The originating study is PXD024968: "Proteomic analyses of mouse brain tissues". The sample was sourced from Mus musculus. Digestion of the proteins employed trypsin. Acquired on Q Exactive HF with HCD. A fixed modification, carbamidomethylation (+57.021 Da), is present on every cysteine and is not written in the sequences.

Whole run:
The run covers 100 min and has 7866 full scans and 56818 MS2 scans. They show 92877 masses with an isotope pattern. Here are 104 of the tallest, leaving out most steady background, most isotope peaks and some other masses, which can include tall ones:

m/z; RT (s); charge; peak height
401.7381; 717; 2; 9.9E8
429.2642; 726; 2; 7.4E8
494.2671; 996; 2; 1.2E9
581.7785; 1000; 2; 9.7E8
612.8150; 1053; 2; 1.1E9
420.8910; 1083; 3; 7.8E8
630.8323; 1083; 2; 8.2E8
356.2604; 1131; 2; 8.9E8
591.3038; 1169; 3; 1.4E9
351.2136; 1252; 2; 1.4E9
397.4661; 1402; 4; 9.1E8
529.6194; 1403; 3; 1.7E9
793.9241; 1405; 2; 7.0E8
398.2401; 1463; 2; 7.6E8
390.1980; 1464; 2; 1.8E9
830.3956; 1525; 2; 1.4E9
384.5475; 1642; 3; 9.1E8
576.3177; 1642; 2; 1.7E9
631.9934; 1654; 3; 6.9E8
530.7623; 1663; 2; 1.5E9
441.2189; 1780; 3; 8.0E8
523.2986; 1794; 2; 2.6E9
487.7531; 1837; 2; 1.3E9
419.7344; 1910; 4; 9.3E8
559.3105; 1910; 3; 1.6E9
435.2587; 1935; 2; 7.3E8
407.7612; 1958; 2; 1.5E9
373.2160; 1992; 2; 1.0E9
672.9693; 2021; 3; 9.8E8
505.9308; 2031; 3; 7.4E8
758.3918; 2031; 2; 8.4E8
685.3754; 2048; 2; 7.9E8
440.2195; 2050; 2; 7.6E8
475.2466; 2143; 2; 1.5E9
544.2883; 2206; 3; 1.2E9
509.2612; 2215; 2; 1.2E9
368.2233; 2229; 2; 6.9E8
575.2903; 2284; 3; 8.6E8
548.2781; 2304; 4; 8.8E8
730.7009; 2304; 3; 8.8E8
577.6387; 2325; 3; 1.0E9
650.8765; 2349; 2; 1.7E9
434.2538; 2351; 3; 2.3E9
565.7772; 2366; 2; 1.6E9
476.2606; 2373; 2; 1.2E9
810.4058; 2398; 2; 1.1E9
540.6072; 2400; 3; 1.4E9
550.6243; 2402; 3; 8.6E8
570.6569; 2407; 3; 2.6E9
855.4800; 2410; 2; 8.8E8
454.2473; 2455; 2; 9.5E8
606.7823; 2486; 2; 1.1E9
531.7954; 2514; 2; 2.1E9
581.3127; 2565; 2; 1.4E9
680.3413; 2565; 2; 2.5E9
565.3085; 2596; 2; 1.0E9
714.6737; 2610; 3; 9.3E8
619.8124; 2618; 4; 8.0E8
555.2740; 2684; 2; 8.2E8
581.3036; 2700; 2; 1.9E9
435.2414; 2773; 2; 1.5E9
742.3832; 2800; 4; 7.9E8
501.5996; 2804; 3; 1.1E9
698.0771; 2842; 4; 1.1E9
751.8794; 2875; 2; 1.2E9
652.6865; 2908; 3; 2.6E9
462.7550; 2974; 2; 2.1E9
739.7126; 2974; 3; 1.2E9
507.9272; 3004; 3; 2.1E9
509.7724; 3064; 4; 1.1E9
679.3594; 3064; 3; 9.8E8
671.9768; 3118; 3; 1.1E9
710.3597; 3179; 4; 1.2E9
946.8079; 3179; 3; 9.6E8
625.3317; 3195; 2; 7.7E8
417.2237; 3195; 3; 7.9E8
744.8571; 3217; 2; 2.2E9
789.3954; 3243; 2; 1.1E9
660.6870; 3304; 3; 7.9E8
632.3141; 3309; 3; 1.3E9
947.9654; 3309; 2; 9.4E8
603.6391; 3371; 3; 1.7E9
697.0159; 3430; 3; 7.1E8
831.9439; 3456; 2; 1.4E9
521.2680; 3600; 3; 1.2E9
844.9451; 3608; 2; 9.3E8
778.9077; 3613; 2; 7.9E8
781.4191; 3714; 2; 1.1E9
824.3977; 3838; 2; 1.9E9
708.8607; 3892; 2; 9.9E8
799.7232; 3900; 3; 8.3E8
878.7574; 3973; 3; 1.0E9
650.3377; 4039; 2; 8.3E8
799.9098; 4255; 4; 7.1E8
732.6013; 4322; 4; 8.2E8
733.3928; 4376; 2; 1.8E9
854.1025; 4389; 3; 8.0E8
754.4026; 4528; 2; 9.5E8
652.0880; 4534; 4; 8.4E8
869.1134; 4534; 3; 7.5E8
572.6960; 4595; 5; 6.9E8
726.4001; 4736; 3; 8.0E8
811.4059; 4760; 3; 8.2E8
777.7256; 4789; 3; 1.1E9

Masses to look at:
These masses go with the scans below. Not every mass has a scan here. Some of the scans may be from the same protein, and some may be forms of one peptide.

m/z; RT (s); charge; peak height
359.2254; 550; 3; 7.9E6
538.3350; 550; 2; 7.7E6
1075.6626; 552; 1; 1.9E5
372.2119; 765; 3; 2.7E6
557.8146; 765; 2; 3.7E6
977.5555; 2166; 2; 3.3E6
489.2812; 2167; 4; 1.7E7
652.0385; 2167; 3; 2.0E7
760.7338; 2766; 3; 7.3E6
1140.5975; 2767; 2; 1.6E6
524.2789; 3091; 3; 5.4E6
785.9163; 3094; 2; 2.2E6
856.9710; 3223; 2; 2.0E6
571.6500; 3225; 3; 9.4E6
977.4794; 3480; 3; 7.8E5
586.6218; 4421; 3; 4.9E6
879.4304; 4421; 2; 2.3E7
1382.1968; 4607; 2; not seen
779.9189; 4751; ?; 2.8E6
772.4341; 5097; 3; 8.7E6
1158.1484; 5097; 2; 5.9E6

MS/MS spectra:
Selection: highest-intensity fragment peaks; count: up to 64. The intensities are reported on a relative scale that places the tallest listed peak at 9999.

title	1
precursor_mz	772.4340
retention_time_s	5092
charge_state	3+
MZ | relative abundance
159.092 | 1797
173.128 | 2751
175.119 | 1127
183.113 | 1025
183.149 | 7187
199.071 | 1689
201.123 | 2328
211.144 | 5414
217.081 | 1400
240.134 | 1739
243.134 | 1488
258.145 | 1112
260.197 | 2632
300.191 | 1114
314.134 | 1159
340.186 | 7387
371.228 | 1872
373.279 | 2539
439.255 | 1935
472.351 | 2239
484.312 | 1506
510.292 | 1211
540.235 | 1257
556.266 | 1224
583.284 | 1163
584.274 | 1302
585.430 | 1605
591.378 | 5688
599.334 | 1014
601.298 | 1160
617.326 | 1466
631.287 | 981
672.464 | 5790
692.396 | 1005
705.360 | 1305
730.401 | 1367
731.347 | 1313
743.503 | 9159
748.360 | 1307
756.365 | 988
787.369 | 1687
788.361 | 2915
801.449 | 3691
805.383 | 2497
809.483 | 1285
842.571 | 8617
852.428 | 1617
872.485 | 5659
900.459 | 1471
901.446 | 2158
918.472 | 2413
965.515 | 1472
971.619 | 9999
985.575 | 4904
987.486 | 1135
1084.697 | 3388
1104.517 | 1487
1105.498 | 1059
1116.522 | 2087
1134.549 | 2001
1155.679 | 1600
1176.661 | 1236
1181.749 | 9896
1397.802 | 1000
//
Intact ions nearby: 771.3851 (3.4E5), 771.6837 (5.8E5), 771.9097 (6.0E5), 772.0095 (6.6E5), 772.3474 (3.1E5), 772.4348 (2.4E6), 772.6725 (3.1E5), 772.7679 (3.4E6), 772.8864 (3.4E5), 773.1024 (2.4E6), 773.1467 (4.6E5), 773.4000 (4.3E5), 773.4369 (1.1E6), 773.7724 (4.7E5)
Peptide call: VSAQNTFGISEPLEVASIVIIK
Confidence: almost certain, 99%
Alternative assignments: none close
Peak identities: 260.197 = y2, 373.279 = y3, 472.351 = y4, 585.430 = y5, 672.464 = y6, 743.503 = y7, 842.571 = y8, 971.619 = y9, 1084.697 = y10, 1181.749 = y11, 591.378 = y11^2+, 258.145 = b3, 601.298 = b6, 748.360 = b7, 805.383 = b8, 918.472 = b9, 1134.549 = b11, 240.134 = b3-H2O, 583.284 = b6-H2O, 584.274 = b6-NH3, 787.369 = b8-H2O, 788.361 = b8-NH3, 900.459 = b9-H2O, 901.446 = b9-NH3, 987.486 = b10-H2O, 1116.522 = b11-H2O, 173.128 = internal IS-CO, 183.113 = internal IS-H2O, 183.149 = internal PL-CO, 199.071 = internal SE-H2O, 201.123 = internal IS, 211.144 = internal PL, 217.081 = internal SE, 243.134 = internal LE, 300.191 = internal SIV, 314.134 = internal SEP, 340.186 = internal EPL, 371.228 = internal VASI, 439.255 = internal PLEV, 510.292 = internal PLEVA
Likely also present: GEGGSGLLAAIEEAIR, charge 2, m/z 771.91; its peaks: 175.119 = y1, 617.326 = y5, 801.449 = y7, 872.485 = y8, 1155.679 = y11

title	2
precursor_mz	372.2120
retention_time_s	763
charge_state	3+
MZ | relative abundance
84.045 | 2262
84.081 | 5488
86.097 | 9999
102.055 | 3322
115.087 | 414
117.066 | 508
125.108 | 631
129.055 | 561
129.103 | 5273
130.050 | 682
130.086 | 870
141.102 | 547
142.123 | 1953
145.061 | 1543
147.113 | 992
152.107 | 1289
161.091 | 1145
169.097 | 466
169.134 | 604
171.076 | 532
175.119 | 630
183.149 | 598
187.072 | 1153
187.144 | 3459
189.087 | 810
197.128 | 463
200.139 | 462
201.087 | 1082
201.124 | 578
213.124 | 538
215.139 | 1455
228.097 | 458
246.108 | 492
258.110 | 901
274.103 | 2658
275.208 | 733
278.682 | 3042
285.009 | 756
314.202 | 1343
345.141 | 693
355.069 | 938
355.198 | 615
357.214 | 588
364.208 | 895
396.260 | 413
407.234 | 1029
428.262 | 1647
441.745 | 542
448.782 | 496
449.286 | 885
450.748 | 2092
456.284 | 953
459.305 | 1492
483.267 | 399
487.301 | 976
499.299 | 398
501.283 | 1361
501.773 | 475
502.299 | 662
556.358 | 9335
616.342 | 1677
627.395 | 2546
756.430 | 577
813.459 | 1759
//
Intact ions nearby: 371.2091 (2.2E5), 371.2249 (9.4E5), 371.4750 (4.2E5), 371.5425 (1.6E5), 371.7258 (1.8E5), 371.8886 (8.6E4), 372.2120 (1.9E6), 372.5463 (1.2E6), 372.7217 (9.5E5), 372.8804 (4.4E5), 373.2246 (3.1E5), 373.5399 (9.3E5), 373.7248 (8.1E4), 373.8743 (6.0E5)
Peptide call: LTSGEAPGVRK
Confidence: almost certain, 99%
Alternative assignments: none close
Peak identities: 147.113 = y1, 459.305 = y4, 556.358 = y5, 278.682 = y5^2+, 627.395 = y6, 314.202 = y6^2+, 756.430 = y7, 813.459 = y8, 407.234 = y8^2+, 450.748 = y9^2+, 215.139 = b2, 129.103 = y1-H2O, 130.086 = y1-NH3, 441.745 = y9-H2O^2+, 197.128 = b2-H2O, 187.144 = a2, 117.066 = internal SG-CO, 141.102 = internal AP-CO, 145.061 = internal SG, 161.091 = internal TS-CO, 169.097 = internal AP, 171.076 = internal TS-H2O, 187.072 = internal GE, 189.087 = internal TS, 201.087 = internal EA, 228.097 = internal TSG-H2O, 246.108 = internal TSG, 258.110 = internal GEA, 274.103 = internal SGE, 345.141 = internal SGEA, 84.045 = imm. E-H2O, 84.081 = imm. K-NH3, 86.097 = imm. L/I, 102.055 = imm. E

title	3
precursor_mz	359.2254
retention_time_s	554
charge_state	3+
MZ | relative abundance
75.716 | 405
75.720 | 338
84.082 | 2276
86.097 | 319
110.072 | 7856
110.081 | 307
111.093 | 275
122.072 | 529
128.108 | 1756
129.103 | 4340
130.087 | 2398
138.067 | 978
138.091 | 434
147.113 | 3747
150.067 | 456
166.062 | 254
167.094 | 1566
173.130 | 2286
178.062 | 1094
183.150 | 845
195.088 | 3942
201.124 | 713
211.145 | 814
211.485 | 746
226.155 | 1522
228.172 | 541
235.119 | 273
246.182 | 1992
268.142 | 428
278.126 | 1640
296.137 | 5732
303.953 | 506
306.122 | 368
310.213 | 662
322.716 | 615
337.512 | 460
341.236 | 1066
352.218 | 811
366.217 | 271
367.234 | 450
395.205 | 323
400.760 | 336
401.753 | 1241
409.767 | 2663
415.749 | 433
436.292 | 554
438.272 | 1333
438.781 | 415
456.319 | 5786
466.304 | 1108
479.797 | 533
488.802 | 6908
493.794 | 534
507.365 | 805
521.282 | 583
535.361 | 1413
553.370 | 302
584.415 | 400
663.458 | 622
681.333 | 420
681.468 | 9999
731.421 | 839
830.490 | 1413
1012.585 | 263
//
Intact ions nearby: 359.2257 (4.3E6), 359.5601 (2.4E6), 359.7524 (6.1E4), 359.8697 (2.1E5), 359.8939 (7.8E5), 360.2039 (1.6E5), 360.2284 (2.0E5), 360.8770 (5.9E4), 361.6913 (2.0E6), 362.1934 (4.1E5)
Peptide call: VTGHPKPIVK
Confidence: almost certain, 99%
Alternative assignments: none close
Peak identities: 147.113 = y1, 246.182 = y2, 456.319 = y4, 584.415 = y5, 681.468 = y6, 341.236 = y6^2+, 409.767 = y7^2+, 488.802 = y9^2+, 201.124 = b2, 395.205 = b4, 830.490 = b8, 415.749 = b8^2+, 129.103 = y1-H2O, 130.087 = y1-NH3, 228.172 = y2-H2O, 479.797 = y9-H2O^2+, 173.130 = a2, 167.094 = internal GH-CO, 183.150 = internal PI-CO, 195.088 = internal GH, 211.145 = internal PI, 226.155 = internal PK, 235.119 = internal HP, 278.126 = internal TGH-H2O, 296.137 = internal TGH, 310.213 = internal PIV, 436.292 = internal PKPI, 535.361 = internal PKPIV, 84.082 = imm. K-NH3, 86.097 = imm. L/I, 110.072 = imm. H

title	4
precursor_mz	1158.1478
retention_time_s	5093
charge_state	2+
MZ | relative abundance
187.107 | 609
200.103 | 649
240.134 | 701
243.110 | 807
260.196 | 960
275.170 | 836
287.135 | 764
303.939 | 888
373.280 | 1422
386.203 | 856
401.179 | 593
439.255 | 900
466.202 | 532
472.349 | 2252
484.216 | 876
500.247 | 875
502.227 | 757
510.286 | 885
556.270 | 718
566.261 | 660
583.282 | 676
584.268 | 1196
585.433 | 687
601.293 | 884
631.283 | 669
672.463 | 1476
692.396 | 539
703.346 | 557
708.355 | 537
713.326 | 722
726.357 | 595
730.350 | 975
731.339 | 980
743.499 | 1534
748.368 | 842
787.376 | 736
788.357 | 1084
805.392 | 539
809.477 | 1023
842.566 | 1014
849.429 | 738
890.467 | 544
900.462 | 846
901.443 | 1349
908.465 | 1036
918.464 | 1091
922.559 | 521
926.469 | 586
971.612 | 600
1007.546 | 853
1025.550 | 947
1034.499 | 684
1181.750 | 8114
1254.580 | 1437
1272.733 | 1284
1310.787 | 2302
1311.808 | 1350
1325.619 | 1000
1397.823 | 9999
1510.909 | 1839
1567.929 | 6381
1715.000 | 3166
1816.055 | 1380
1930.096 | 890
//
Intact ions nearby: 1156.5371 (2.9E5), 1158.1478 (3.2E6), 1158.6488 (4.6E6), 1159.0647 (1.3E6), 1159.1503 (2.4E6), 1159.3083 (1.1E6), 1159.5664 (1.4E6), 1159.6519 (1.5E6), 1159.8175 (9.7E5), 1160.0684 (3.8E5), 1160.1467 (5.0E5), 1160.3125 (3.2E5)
The same neutral mass as scan 1, at another charge and at about the same time. Recurring here: that scan's y3, y4, y5, y6, y7, y8, y9 and y11.
Peptide call: VSAQNTFGISEPLEVASIVIIK
Confidence: almost certain, 99%
Alternative assignments: none close
Peak identities: 260.196 = y2, 373.280 = y3, 472.349 = y4, 585.433 = y5, 672.463 = y6, 743.499 = y7, 842.566 = y8, 971.612 = y9, 1181.750 = y11, 1310.787 = y12, 1397.823 = y13, 1510.909 = y14, 1567.929 = y15, 1715.000 = y16, 1816.055 = y17, 1930.096 = y18, 187.107 = b2, 386.203 = b4, 500.247 = b5, 601.293 = b6, 748.368 = b7, 805.392 = b8, 918.464 = b9, 240.134 = b3-H2O, 583.282 = b6-H2O, 584.268 = b6-NH3, 730.350 = b7-H2O, 731.339 = b7-NH3, 787.376 = b8-H2O, 788.357 = b8-NH3, 900.462 = b9-H2O, 901.443 = b9-NH3, 890.467 = a9, 200.103 = internal AQ, 243.110 = internal QN, 287.135 = internal SAQ, 401.179 = internal SAQN, 439.255 = internal PLEV

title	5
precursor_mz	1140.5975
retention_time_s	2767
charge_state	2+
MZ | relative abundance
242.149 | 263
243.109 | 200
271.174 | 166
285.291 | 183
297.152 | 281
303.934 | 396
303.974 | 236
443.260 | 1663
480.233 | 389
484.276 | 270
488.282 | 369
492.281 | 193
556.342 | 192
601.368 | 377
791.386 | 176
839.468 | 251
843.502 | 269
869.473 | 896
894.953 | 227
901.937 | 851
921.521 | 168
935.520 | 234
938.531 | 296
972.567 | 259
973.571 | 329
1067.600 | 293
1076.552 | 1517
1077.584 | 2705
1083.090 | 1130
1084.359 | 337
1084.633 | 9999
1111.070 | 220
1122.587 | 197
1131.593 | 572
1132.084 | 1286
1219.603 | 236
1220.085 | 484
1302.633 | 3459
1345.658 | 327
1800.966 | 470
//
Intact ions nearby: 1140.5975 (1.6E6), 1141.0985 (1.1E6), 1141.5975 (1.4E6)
Peptide call: DAHRPGWLPVSESVTRPTFK
Confidence: about even, 60%
Alternative assignments: something else - about even, 40%
Peak identities: 492.281 = y4, 935.520 = y8, 1800.966 = y16, 1083.090 = y19^2+, 480.233 = b4, 1345.658 = b12, 894.953 = b16^2+, 1131.593 = p-H2O^2+, 1132.084 = p-NH3^2+

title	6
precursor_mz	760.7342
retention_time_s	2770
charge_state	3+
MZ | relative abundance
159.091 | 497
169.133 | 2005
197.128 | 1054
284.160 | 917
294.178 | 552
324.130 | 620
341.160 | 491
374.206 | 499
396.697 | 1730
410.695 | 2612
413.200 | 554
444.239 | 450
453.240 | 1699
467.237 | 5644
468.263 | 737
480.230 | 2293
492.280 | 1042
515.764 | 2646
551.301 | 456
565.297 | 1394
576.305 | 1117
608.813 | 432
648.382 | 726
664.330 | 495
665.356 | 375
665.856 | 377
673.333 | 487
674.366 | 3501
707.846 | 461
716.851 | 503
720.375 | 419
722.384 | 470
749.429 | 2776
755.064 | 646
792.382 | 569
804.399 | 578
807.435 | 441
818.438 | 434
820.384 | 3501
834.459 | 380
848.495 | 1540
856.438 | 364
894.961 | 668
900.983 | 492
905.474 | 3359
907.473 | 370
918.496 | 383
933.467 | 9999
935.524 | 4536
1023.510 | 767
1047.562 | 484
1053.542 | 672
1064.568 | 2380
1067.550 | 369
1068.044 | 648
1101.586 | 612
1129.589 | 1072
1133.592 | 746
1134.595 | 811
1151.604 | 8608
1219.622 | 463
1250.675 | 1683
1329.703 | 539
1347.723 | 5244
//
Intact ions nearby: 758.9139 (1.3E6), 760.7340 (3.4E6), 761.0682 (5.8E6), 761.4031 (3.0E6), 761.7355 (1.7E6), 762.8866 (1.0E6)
Peptide call: DAHRPGWLPVSESVTRPTFK
Confidence: almost certain, 99%
Alternative assignments: none close
Peak identities: 294.178 = y2, 492.280 = y4, 648.382 = y5, 749.429 = y6, 848.495 = y7, 935.524 = y8, 468.263 = y8^2+, 1064.568 = y9, 1151.604 = y10, 576.305 = y10^2+, 1250.675 = y11, 1347.723 = y12, 674.366 = y12^2+, 900.983 = y16^2+, 1047.562 = y18^2+, 324.130 = b3, 480.230 = b4, 820.384 = b7, 410.695 = b7^2+, 933.467 = b8, 467.237 = b8^2+, 515.764 = b9^2+, 1129.589 = b10, 565.297 = b10^2+, 608.813 = b11^2+, 673.333 = b12^2+, 716.851 = b13^2+, 894.961 = b16^2+, 1067.550 = b19^2+, 918.496 = y8-NH3, 1133.592 = y10-H2O, 1329.703 = y12-H2O, 665.356 = y12-H2O^2+, 665.856 = y12-NH3^2+, 664.330 = b12-H2O^2+, 707.846 = b13-H2O^2+, 905.474 = a8, 1101.586 = a10, 755.064 = p-NH3^3+, 169.133 = internal PV-CO, 197.128 = internal PV, 284.160 = internal PVS, 341.160 = internal PGW, 413.200 = internal PVSE, 159.091 = imm. W, 1068.044 = b19^2+ isotope, 1134.595 = y10-H2O isotope

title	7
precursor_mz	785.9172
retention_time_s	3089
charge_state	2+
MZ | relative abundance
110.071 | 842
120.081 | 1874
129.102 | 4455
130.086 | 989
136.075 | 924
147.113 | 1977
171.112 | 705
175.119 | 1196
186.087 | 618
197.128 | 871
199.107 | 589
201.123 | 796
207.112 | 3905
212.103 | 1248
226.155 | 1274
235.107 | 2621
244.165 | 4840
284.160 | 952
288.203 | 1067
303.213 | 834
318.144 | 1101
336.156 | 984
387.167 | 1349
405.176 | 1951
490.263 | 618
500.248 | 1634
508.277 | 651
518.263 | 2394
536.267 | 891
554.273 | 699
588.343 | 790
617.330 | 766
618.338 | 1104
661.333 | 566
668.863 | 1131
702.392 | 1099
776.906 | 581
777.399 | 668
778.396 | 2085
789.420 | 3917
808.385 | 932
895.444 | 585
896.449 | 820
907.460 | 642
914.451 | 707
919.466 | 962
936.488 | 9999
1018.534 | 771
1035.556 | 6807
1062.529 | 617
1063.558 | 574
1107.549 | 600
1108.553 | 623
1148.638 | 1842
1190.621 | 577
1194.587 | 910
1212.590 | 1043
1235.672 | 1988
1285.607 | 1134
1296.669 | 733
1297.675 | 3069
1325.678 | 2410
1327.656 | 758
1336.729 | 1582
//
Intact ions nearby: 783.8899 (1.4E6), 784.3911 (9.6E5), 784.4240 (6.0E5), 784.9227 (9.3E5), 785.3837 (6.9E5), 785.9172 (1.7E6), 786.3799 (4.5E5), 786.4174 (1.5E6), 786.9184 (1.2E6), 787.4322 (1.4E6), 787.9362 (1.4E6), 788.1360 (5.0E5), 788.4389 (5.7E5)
Peptide call: SFTSLVFSNGVERK
Confidence: almost certain, 99%
Alternative assignments: none close
Peak identities: 147.113 = y1, 303.213 = y2, 588.343 = y5, 702.392 = y6, 789.420 = y7, 936.488 = y8, 1035.556 = y9, 1148.638 = y10, 1235.672 = y11, 618.338 = y11^2+, 1336.729 = y12, 668.863 = y12^2+, 235.107 = b2, 336.156 = b3, 536.267 = b5, 129.102 = y1-H2O, 130.086 = y1-NH3, 919.466 = y8-NH3, 1018.534 = y9-NH3, 318.144 = b3-H2O, 405.176 = b4-H2O, 518.263 = b5-H2O, 617.330 = b6-H2O, 207.112 = a2, 508.277 = a5, 776.906 = p-H2O^2+, 777.399 = p-NH3^2+, 201.123 = internal SL, 120.081 = imm. F

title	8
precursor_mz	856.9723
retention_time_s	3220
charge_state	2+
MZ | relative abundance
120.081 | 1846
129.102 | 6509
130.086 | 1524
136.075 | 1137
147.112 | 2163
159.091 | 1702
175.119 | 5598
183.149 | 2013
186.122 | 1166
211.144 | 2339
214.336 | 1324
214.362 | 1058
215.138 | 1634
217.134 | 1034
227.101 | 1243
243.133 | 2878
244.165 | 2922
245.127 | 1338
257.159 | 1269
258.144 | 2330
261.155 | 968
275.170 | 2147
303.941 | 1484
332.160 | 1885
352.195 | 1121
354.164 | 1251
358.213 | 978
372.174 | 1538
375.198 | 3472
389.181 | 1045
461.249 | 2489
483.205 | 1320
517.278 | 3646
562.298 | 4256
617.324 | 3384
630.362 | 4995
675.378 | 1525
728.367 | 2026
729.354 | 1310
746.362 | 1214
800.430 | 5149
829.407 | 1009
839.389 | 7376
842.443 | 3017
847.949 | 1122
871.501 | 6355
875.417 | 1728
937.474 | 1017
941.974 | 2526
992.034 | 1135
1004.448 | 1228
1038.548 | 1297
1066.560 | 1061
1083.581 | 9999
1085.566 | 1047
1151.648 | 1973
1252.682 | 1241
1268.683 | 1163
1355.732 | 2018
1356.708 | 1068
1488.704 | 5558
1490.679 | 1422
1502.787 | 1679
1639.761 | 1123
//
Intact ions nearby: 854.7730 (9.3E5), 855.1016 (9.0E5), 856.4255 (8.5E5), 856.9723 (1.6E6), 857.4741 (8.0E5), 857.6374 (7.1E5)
Peptide call: IPFSGKPDPVITWQK
Confidence: almost certain, 99%
Alternative assignments: none close
Peak identities: 147.112 = y1, 275.170 = y2, 461.249 = y3, 562.298 = y4, 675.378 = y5, 871.501 = y7, 1083.581 = y9, 1268.683 = y11, 1355.732 = y12, 1502.787 = y13, 800.430 = y14^2+, 211.144 = b2, 358.213 = b3, 630.362 = b6, 842.443 = b8, 1038.548 = b10, 1151.648 = b11, 1252.682 = b12, 129.102 = y1-H2O, 130.086 = y1-NH3, 257.159 = y2-H2O, 258.144 = y2-NH3, 1066.560 = y9-NH3, 183.149 = a2, 186.122 = internal GK, 215.138 = internal IT, 217.134 = internal PF-CO, 245.127 = internal PF, 332.160 = internal PFS, 389.181 = internal PFSG, 517.278 = internal PFSGK, 120.081 = imm. F, 159.091 = imm. W

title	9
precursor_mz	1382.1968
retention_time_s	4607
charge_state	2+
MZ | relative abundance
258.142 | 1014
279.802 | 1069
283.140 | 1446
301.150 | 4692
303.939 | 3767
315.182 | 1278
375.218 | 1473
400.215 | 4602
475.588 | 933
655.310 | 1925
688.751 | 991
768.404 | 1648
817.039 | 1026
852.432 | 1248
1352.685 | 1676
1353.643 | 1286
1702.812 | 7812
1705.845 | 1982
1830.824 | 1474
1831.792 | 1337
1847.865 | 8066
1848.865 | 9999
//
Peptide call: NSVVISWKPPADDGGSWITNYVVEK with an M+2 precursor
Confidence: highly likely, 90%
Alternative assignments: none close
Peak identities: 375.218 = y3, 852.432 = y7, 1352.685 = y12, 1847.865 = y17, 301.150 = b3, 400.215 = b4, 258.142 = y2-H2O, 1830.824 = y17-NH3, 283.140 = b3-H2O, 768.404 = b7-H2O, 1848.865 = y17 isotope

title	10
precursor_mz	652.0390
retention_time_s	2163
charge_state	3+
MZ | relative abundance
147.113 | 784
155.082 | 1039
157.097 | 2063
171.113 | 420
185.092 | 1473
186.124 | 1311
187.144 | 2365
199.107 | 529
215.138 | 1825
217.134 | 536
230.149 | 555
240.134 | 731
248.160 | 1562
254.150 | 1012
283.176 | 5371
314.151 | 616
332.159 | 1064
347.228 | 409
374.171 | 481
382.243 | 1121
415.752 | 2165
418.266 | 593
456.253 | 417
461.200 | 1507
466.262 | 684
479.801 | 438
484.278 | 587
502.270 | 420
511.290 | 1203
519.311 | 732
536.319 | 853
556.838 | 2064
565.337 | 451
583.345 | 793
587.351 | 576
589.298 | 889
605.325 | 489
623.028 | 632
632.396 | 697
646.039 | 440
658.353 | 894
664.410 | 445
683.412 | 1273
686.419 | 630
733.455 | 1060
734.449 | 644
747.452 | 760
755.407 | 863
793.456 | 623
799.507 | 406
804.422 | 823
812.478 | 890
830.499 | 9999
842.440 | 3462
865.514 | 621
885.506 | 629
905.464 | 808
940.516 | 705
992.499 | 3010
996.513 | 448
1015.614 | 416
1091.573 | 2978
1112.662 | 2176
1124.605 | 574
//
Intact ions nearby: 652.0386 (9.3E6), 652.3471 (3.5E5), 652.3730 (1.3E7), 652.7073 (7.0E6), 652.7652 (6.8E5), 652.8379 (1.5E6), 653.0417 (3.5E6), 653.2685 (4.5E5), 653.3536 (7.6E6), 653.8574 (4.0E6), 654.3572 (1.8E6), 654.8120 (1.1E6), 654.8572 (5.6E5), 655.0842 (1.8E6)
Peptide call: SPFEKPGVPGKPTITAVTK
Confidence: almost certain, 99%
Alternative assignments: none close
Peak identities: 147.113 = y1, 248.160 = y2, 347.228 = y3, 418.266 = y4, 519.311 = y5, 632.396 = y6, 830.499 = y8, 415.752 = y8^2+, 479.801 = y9^2+, 1015.614 = y10, 1112.662 = y11, 556.838 = y11^2+, 683.412 = y14^2+, 747.452 = y15^2+, 885.506 = y17^2+, 623.028 = y18^3+, 185.092 = b2, 332.159 = b3, 461.200 = b4, 589.298 = b5, 842.440 = b8, 996.513 = b10, 1124.605 = b11, 230.149 = y2-H2O, 812.478 = y8-H2O, 314.151 = b3-H2O, 157.097 = a2, 646.039 = p-H2O^3+, 155.082 = internal PG, 171.113 = internal AV, 186.124 = internal GK, 187.144 = internal TI-CO, 199.107 = internal PT, 215.138 = internal TI, 254.150 = internal PGV, 283.176 = internal KPG, 374.171 = internal PFE, 382.243 = internal KPGV, 484.278 = internal PTITA, 536.319 = internal PGVPGK, 583.345 = internal PTITAV

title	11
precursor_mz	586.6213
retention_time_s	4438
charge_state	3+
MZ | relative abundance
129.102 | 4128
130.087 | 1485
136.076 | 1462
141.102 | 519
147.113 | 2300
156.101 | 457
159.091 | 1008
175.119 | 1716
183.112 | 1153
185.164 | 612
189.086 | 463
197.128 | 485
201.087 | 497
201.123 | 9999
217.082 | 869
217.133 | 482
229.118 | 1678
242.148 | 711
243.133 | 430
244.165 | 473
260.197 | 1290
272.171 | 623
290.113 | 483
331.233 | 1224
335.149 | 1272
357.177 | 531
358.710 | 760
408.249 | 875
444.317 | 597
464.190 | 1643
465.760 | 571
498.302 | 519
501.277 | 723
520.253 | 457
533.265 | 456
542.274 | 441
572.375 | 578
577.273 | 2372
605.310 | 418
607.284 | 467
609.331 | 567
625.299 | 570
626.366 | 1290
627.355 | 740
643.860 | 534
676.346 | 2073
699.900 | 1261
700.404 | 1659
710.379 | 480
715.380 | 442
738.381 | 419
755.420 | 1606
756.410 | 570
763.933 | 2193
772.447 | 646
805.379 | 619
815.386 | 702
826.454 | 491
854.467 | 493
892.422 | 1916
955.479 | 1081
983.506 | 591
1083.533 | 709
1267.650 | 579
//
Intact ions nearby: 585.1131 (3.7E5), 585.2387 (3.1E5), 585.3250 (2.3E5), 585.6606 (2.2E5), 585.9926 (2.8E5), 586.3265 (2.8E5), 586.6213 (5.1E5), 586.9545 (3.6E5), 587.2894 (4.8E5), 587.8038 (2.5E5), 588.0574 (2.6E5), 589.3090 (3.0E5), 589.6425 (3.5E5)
Peptide call: FGIGSYLQSEVIECR
Confidence: almost certain, 99%
Alternative assignments: none close
Peak identities: 175.119 = y1, 335.149 = y2, 464.190 = y3, 577.273 = y4, 676.346 = y5, 805.379 = y6, 892.422 = y7, 625.299 = b6, 738.381 = b7, 607.284 = b6-H2O, 136.076 = imm. Y
Likely also present: DLQLRLDEAEQLALK, charge 3, m/z 585.66; its peaks: 147.113 = y1, 229.118 = b2, 260.197 = y2, 331.233 = y3, 357.177 = b3, 444.317 = y4, 572.375 = y5, 626.366 = b5, 854.467 = b7

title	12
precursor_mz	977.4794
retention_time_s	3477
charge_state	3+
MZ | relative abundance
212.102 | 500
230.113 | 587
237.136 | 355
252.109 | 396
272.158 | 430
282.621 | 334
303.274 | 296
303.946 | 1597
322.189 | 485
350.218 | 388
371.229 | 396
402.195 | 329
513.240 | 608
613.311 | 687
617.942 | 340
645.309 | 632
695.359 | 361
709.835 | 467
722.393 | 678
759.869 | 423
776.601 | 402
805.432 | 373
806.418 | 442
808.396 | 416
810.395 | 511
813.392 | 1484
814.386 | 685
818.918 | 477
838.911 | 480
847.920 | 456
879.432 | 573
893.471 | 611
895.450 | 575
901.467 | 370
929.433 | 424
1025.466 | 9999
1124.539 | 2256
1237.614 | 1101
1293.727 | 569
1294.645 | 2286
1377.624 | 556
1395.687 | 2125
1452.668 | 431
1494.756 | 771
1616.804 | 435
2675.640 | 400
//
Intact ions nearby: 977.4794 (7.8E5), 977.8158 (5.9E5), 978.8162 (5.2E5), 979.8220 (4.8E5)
Peptide call: HNKTQITTTM[+15.9949]YTVTGLVPDAEYQFR
Confidence: highly likely, 90%
Alternative assignments: none close
Peak identities: 322.189 = y2, 613.311 = y4, 813.392 = y6, 1025.466 = y8, 513.240 = y8^2+, 1124.539 = y9, 1237.614 = y10, 1294.645 = y11, 1395.687 = y12, 1494.756 = y13, 252.109 = b2, 722.393 = b6, 818.918 = b14^2+, 805.432 = b7-H2O, 806.418 = b7-NH3, 709.835 = b12-H2O^2+, 759.869 = b13-NH3^2+, 810.395 = b14-NH3^2+, 838.911 = b15-NH3^2+, 895.450 = b16-NH3^2+, 212.102 = internal TQ-H2O, 230.113 = internal TQ, 272.158 = internal TGL, 371.229 = internal VTGL

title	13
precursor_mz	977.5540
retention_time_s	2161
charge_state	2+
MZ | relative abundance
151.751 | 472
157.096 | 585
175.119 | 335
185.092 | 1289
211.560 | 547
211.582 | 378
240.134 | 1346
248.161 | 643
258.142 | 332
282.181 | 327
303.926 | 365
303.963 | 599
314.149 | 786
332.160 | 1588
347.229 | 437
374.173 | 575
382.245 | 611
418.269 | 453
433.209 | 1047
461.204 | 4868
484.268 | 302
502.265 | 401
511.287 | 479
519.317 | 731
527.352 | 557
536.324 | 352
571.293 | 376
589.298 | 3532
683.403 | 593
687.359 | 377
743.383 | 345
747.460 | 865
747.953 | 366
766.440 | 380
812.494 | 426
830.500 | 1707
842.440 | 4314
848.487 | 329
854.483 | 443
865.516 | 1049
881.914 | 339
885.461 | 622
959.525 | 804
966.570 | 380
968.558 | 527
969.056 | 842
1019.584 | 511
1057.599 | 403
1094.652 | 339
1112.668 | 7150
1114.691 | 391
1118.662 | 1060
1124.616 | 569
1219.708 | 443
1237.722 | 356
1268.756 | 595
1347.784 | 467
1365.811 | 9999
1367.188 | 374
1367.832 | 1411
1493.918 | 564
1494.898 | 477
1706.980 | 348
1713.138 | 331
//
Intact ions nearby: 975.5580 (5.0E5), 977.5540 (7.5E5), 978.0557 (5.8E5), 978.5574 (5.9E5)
Same neutral mass as scan 10, in a different charge state and at about the same time. Shared peaks include scan 10's y2, y3, y4, y5, y8, y11, y14^2+ and y15^2+.
Peptide call: SPFEKPGVPGKPTITAVTK
Confidence: almost certain, 99%
Alternative assignments: none close
Peak identities: 248.161 = y2, 347.229 = y3, 418.269 = y4, 519.317 = y5, 830.500 = y8, 1112.668 = y11, 1268.756 = y13, 1365.811 = y14, 683.403 = y14^2+, 1493.918 = y15, 747.460 = y15^2+, 185.092 = b2, 332.160 = b3, 461.204 = b4, 589.298 = b5, 743.383 = b7, 842.440 = b8, 1124.616 = b11, 812.494 = y8-H2O, 1094.652 = y11-H2O, 1347.784 = y14-H2O, 314.149 = b3-H2O, 571.293 = b5-H2O, 157.096 = a2, 433.209 = a4, 968.558 = p-H2O^2+, 969.056 = p-NH3^2+, 374.173 = internal PFE, 382.245 = internal KPGV, 502.265 = internal PFEK, 536.324 = internal PGVPGK

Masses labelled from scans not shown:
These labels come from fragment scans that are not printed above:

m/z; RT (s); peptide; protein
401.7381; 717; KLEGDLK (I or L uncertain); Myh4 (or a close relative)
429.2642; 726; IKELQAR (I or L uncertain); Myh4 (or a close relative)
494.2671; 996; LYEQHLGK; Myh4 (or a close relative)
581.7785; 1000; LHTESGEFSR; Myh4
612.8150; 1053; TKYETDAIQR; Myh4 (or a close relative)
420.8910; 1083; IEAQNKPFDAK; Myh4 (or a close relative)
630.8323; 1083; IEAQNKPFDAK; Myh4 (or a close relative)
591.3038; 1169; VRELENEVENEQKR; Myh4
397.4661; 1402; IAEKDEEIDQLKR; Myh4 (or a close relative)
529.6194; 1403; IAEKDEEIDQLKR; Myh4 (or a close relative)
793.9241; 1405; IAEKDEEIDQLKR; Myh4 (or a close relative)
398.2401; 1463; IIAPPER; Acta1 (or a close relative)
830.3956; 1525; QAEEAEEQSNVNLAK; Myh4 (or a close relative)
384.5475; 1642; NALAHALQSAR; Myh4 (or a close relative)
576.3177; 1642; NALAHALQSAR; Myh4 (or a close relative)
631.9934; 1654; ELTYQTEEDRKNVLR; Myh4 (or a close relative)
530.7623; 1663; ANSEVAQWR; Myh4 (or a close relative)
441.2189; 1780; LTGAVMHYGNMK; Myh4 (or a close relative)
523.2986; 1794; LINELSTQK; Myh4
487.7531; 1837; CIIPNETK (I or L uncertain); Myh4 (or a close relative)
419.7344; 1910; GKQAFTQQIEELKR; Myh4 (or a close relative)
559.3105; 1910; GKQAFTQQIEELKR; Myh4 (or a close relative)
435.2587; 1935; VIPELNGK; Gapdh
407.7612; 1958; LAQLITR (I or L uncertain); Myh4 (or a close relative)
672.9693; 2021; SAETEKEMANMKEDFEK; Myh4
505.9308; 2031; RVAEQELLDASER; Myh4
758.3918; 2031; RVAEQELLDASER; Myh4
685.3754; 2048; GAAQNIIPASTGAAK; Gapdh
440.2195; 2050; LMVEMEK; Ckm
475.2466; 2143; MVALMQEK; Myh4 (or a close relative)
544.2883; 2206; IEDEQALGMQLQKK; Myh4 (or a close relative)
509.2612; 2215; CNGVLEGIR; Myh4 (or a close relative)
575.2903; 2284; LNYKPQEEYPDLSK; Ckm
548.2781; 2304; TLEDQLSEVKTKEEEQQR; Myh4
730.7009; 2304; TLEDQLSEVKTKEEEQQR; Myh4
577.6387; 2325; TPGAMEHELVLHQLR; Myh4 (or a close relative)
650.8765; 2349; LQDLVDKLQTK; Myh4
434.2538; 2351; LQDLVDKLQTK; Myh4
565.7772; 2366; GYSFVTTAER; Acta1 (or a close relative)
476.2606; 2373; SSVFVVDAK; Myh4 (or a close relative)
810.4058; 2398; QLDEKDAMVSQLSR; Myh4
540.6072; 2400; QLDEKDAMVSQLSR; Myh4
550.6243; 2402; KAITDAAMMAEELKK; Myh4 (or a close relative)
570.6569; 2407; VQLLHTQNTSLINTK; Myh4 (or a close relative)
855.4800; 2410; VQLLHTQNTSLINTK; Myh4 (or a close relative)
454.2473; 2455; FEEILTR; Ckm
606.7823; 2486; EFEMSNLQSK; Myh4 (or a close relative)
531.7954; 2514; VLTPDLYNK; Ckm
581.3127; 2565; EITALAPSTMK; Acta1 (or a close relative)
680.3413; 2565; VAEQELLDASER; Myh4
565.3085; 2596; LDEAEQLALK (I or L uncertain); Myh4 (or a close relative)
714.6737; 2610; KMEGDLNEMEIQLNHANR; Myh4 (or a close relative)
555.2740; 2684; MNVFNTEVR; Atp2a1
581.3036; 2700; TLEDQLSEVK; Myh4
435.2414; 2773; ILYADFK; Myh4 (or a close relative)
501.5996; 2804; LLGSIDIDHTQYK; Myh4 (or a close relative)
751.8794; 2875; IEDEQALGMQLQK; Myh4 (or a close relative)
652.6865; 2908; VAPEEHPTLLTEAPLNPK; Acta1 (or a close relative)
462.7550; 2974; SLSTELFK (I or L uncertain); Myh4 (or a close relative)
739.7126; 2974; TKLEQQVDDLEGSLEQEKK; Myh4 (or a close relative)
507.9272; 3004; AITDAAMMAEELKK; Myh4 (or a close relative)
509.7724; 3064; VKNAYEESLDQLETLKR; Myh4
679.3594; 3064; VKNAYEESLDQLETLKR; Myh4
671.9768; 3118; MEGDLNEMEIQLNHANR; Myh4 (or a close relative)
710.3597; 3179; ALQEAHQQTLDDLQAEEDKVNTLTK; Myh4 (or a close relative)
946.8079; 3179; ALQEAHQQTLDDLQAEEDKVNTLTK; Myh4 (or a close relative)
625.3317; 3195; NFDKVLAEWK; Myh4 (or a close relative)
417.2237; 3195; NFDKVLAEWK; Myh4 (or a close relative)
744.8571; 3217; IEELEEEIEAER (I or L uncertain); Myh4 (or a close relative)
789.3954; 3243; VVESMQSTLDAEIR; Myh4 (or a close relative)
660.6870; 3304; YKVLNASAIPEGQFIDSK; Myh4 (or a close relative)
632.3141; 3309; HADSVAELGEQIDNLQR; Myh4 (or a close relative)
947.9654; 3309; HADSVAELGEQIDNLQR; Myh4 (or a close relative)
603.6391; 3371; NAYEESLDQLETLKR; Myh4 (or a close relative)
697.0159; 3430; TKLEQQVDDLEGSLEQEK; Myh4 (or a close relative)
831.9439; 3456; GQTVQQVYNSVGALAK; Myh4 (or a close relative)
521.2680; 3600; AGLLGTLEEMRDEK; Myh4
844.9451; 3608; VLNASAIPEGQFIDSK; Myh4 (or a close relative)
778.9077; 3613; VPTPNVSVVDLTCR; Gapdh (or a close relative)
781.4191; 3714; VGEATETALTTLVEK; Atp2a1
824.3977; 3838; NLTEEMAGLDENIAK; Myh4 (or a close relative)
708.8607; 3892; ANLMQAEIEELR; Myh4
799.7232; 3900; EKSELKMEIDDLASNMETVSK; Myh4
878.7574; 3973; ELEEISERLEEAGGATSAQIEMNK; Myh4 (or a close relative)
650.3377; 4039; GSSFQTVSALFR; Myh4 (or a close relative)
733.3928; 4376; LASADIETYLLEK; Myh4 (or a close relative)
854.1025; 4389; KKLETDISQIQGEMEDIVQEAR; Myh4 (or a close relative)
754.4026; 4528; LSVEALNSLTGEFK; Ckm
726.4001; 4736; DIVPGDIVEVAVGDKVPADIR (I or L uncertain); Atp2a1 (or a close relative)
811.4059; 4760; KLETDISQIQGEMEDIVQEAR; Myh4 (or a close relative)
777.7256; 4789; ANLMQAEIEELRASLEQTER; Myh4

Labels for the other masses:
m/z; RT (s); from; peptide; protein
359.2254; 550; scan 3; VTGHPKPIVK; Ttn
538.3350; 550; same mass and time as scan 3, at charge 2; VTGHPKPIVK; Ttn
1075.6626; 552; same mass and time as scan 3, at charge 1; VTGHPKPIVK; Ttn
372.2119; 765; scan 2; LTSGEAPGVRK; Ttn
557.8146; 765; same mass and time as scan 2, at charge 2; LTSGEAPGVRK; Ttn
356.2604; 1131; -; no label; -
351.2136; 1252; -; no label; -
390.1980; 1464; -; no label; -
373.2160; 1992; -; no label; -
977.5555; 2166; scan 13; SPFEKPGVPGKPTITAVTK; Ttn
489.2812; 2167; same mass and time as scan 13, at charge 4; SPFEKPGVPGKPTITAVTK; Ttn
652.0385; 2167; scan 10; SPFEKPGVPGKPTITAVTK; Ttn
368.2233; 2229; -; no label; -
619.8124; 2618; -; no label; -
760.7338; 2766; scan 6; DAHRPGWLPVSESVTRPTFK; Ttn
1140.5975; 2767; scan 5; DAHRPGWLPVSESVTRPTFK (uncertain); Ttn, if the peptide is right
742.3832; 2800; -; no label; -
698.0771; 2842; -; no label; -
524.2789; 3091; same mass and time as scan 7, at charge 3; SFTSLVFSNGVERK; Ttn
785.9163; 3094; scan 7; SFTSLVFSNGVERK; Ttn
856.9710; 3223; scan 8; IPFSGKPDPVITWQK; Ttn
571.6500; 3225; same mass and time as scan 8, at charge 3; IPFSGKPDPVITWQK; Ttn
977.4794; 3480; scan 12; HNKTQITTTM[+15.9949]YTVTGLVPDAEYQFR; Ttn
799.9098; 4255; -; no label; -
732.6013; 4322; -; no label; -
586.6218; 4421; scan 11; FGIGSYLQSEVIECR; Ttn
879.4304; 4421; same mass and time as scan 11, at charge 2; FGIGSYLQSEVIECR; Ttn
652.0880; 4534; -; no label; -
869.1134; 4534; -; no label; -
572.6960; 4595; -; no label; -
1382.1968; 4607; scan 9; NSVVISWKPPADDGGSWITNYVVEK with an M+2 precursor; Ttn
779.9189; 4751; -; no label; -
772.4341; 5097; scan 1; VSAQNTFGISEPLEVASIVIIK; Ttn
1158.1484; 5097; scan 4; VSAQNTFGISEPLEVASIVIIK; Ttn

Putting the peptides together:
- Scans 1, 2, 3, 4, 6, 7, 8, 9, 10, 11, 12 and 13: 10 peptides of Titin (Ttn, A2ASS6). These scans cover residues 31662-31681, 31701-31715, 32168-32192, 32316-32326, 32527-32551, 32587-32627, 32740-32749, 32838-32852 and 32870-32883 of its 35213 residues. Scan 5 may belong here too.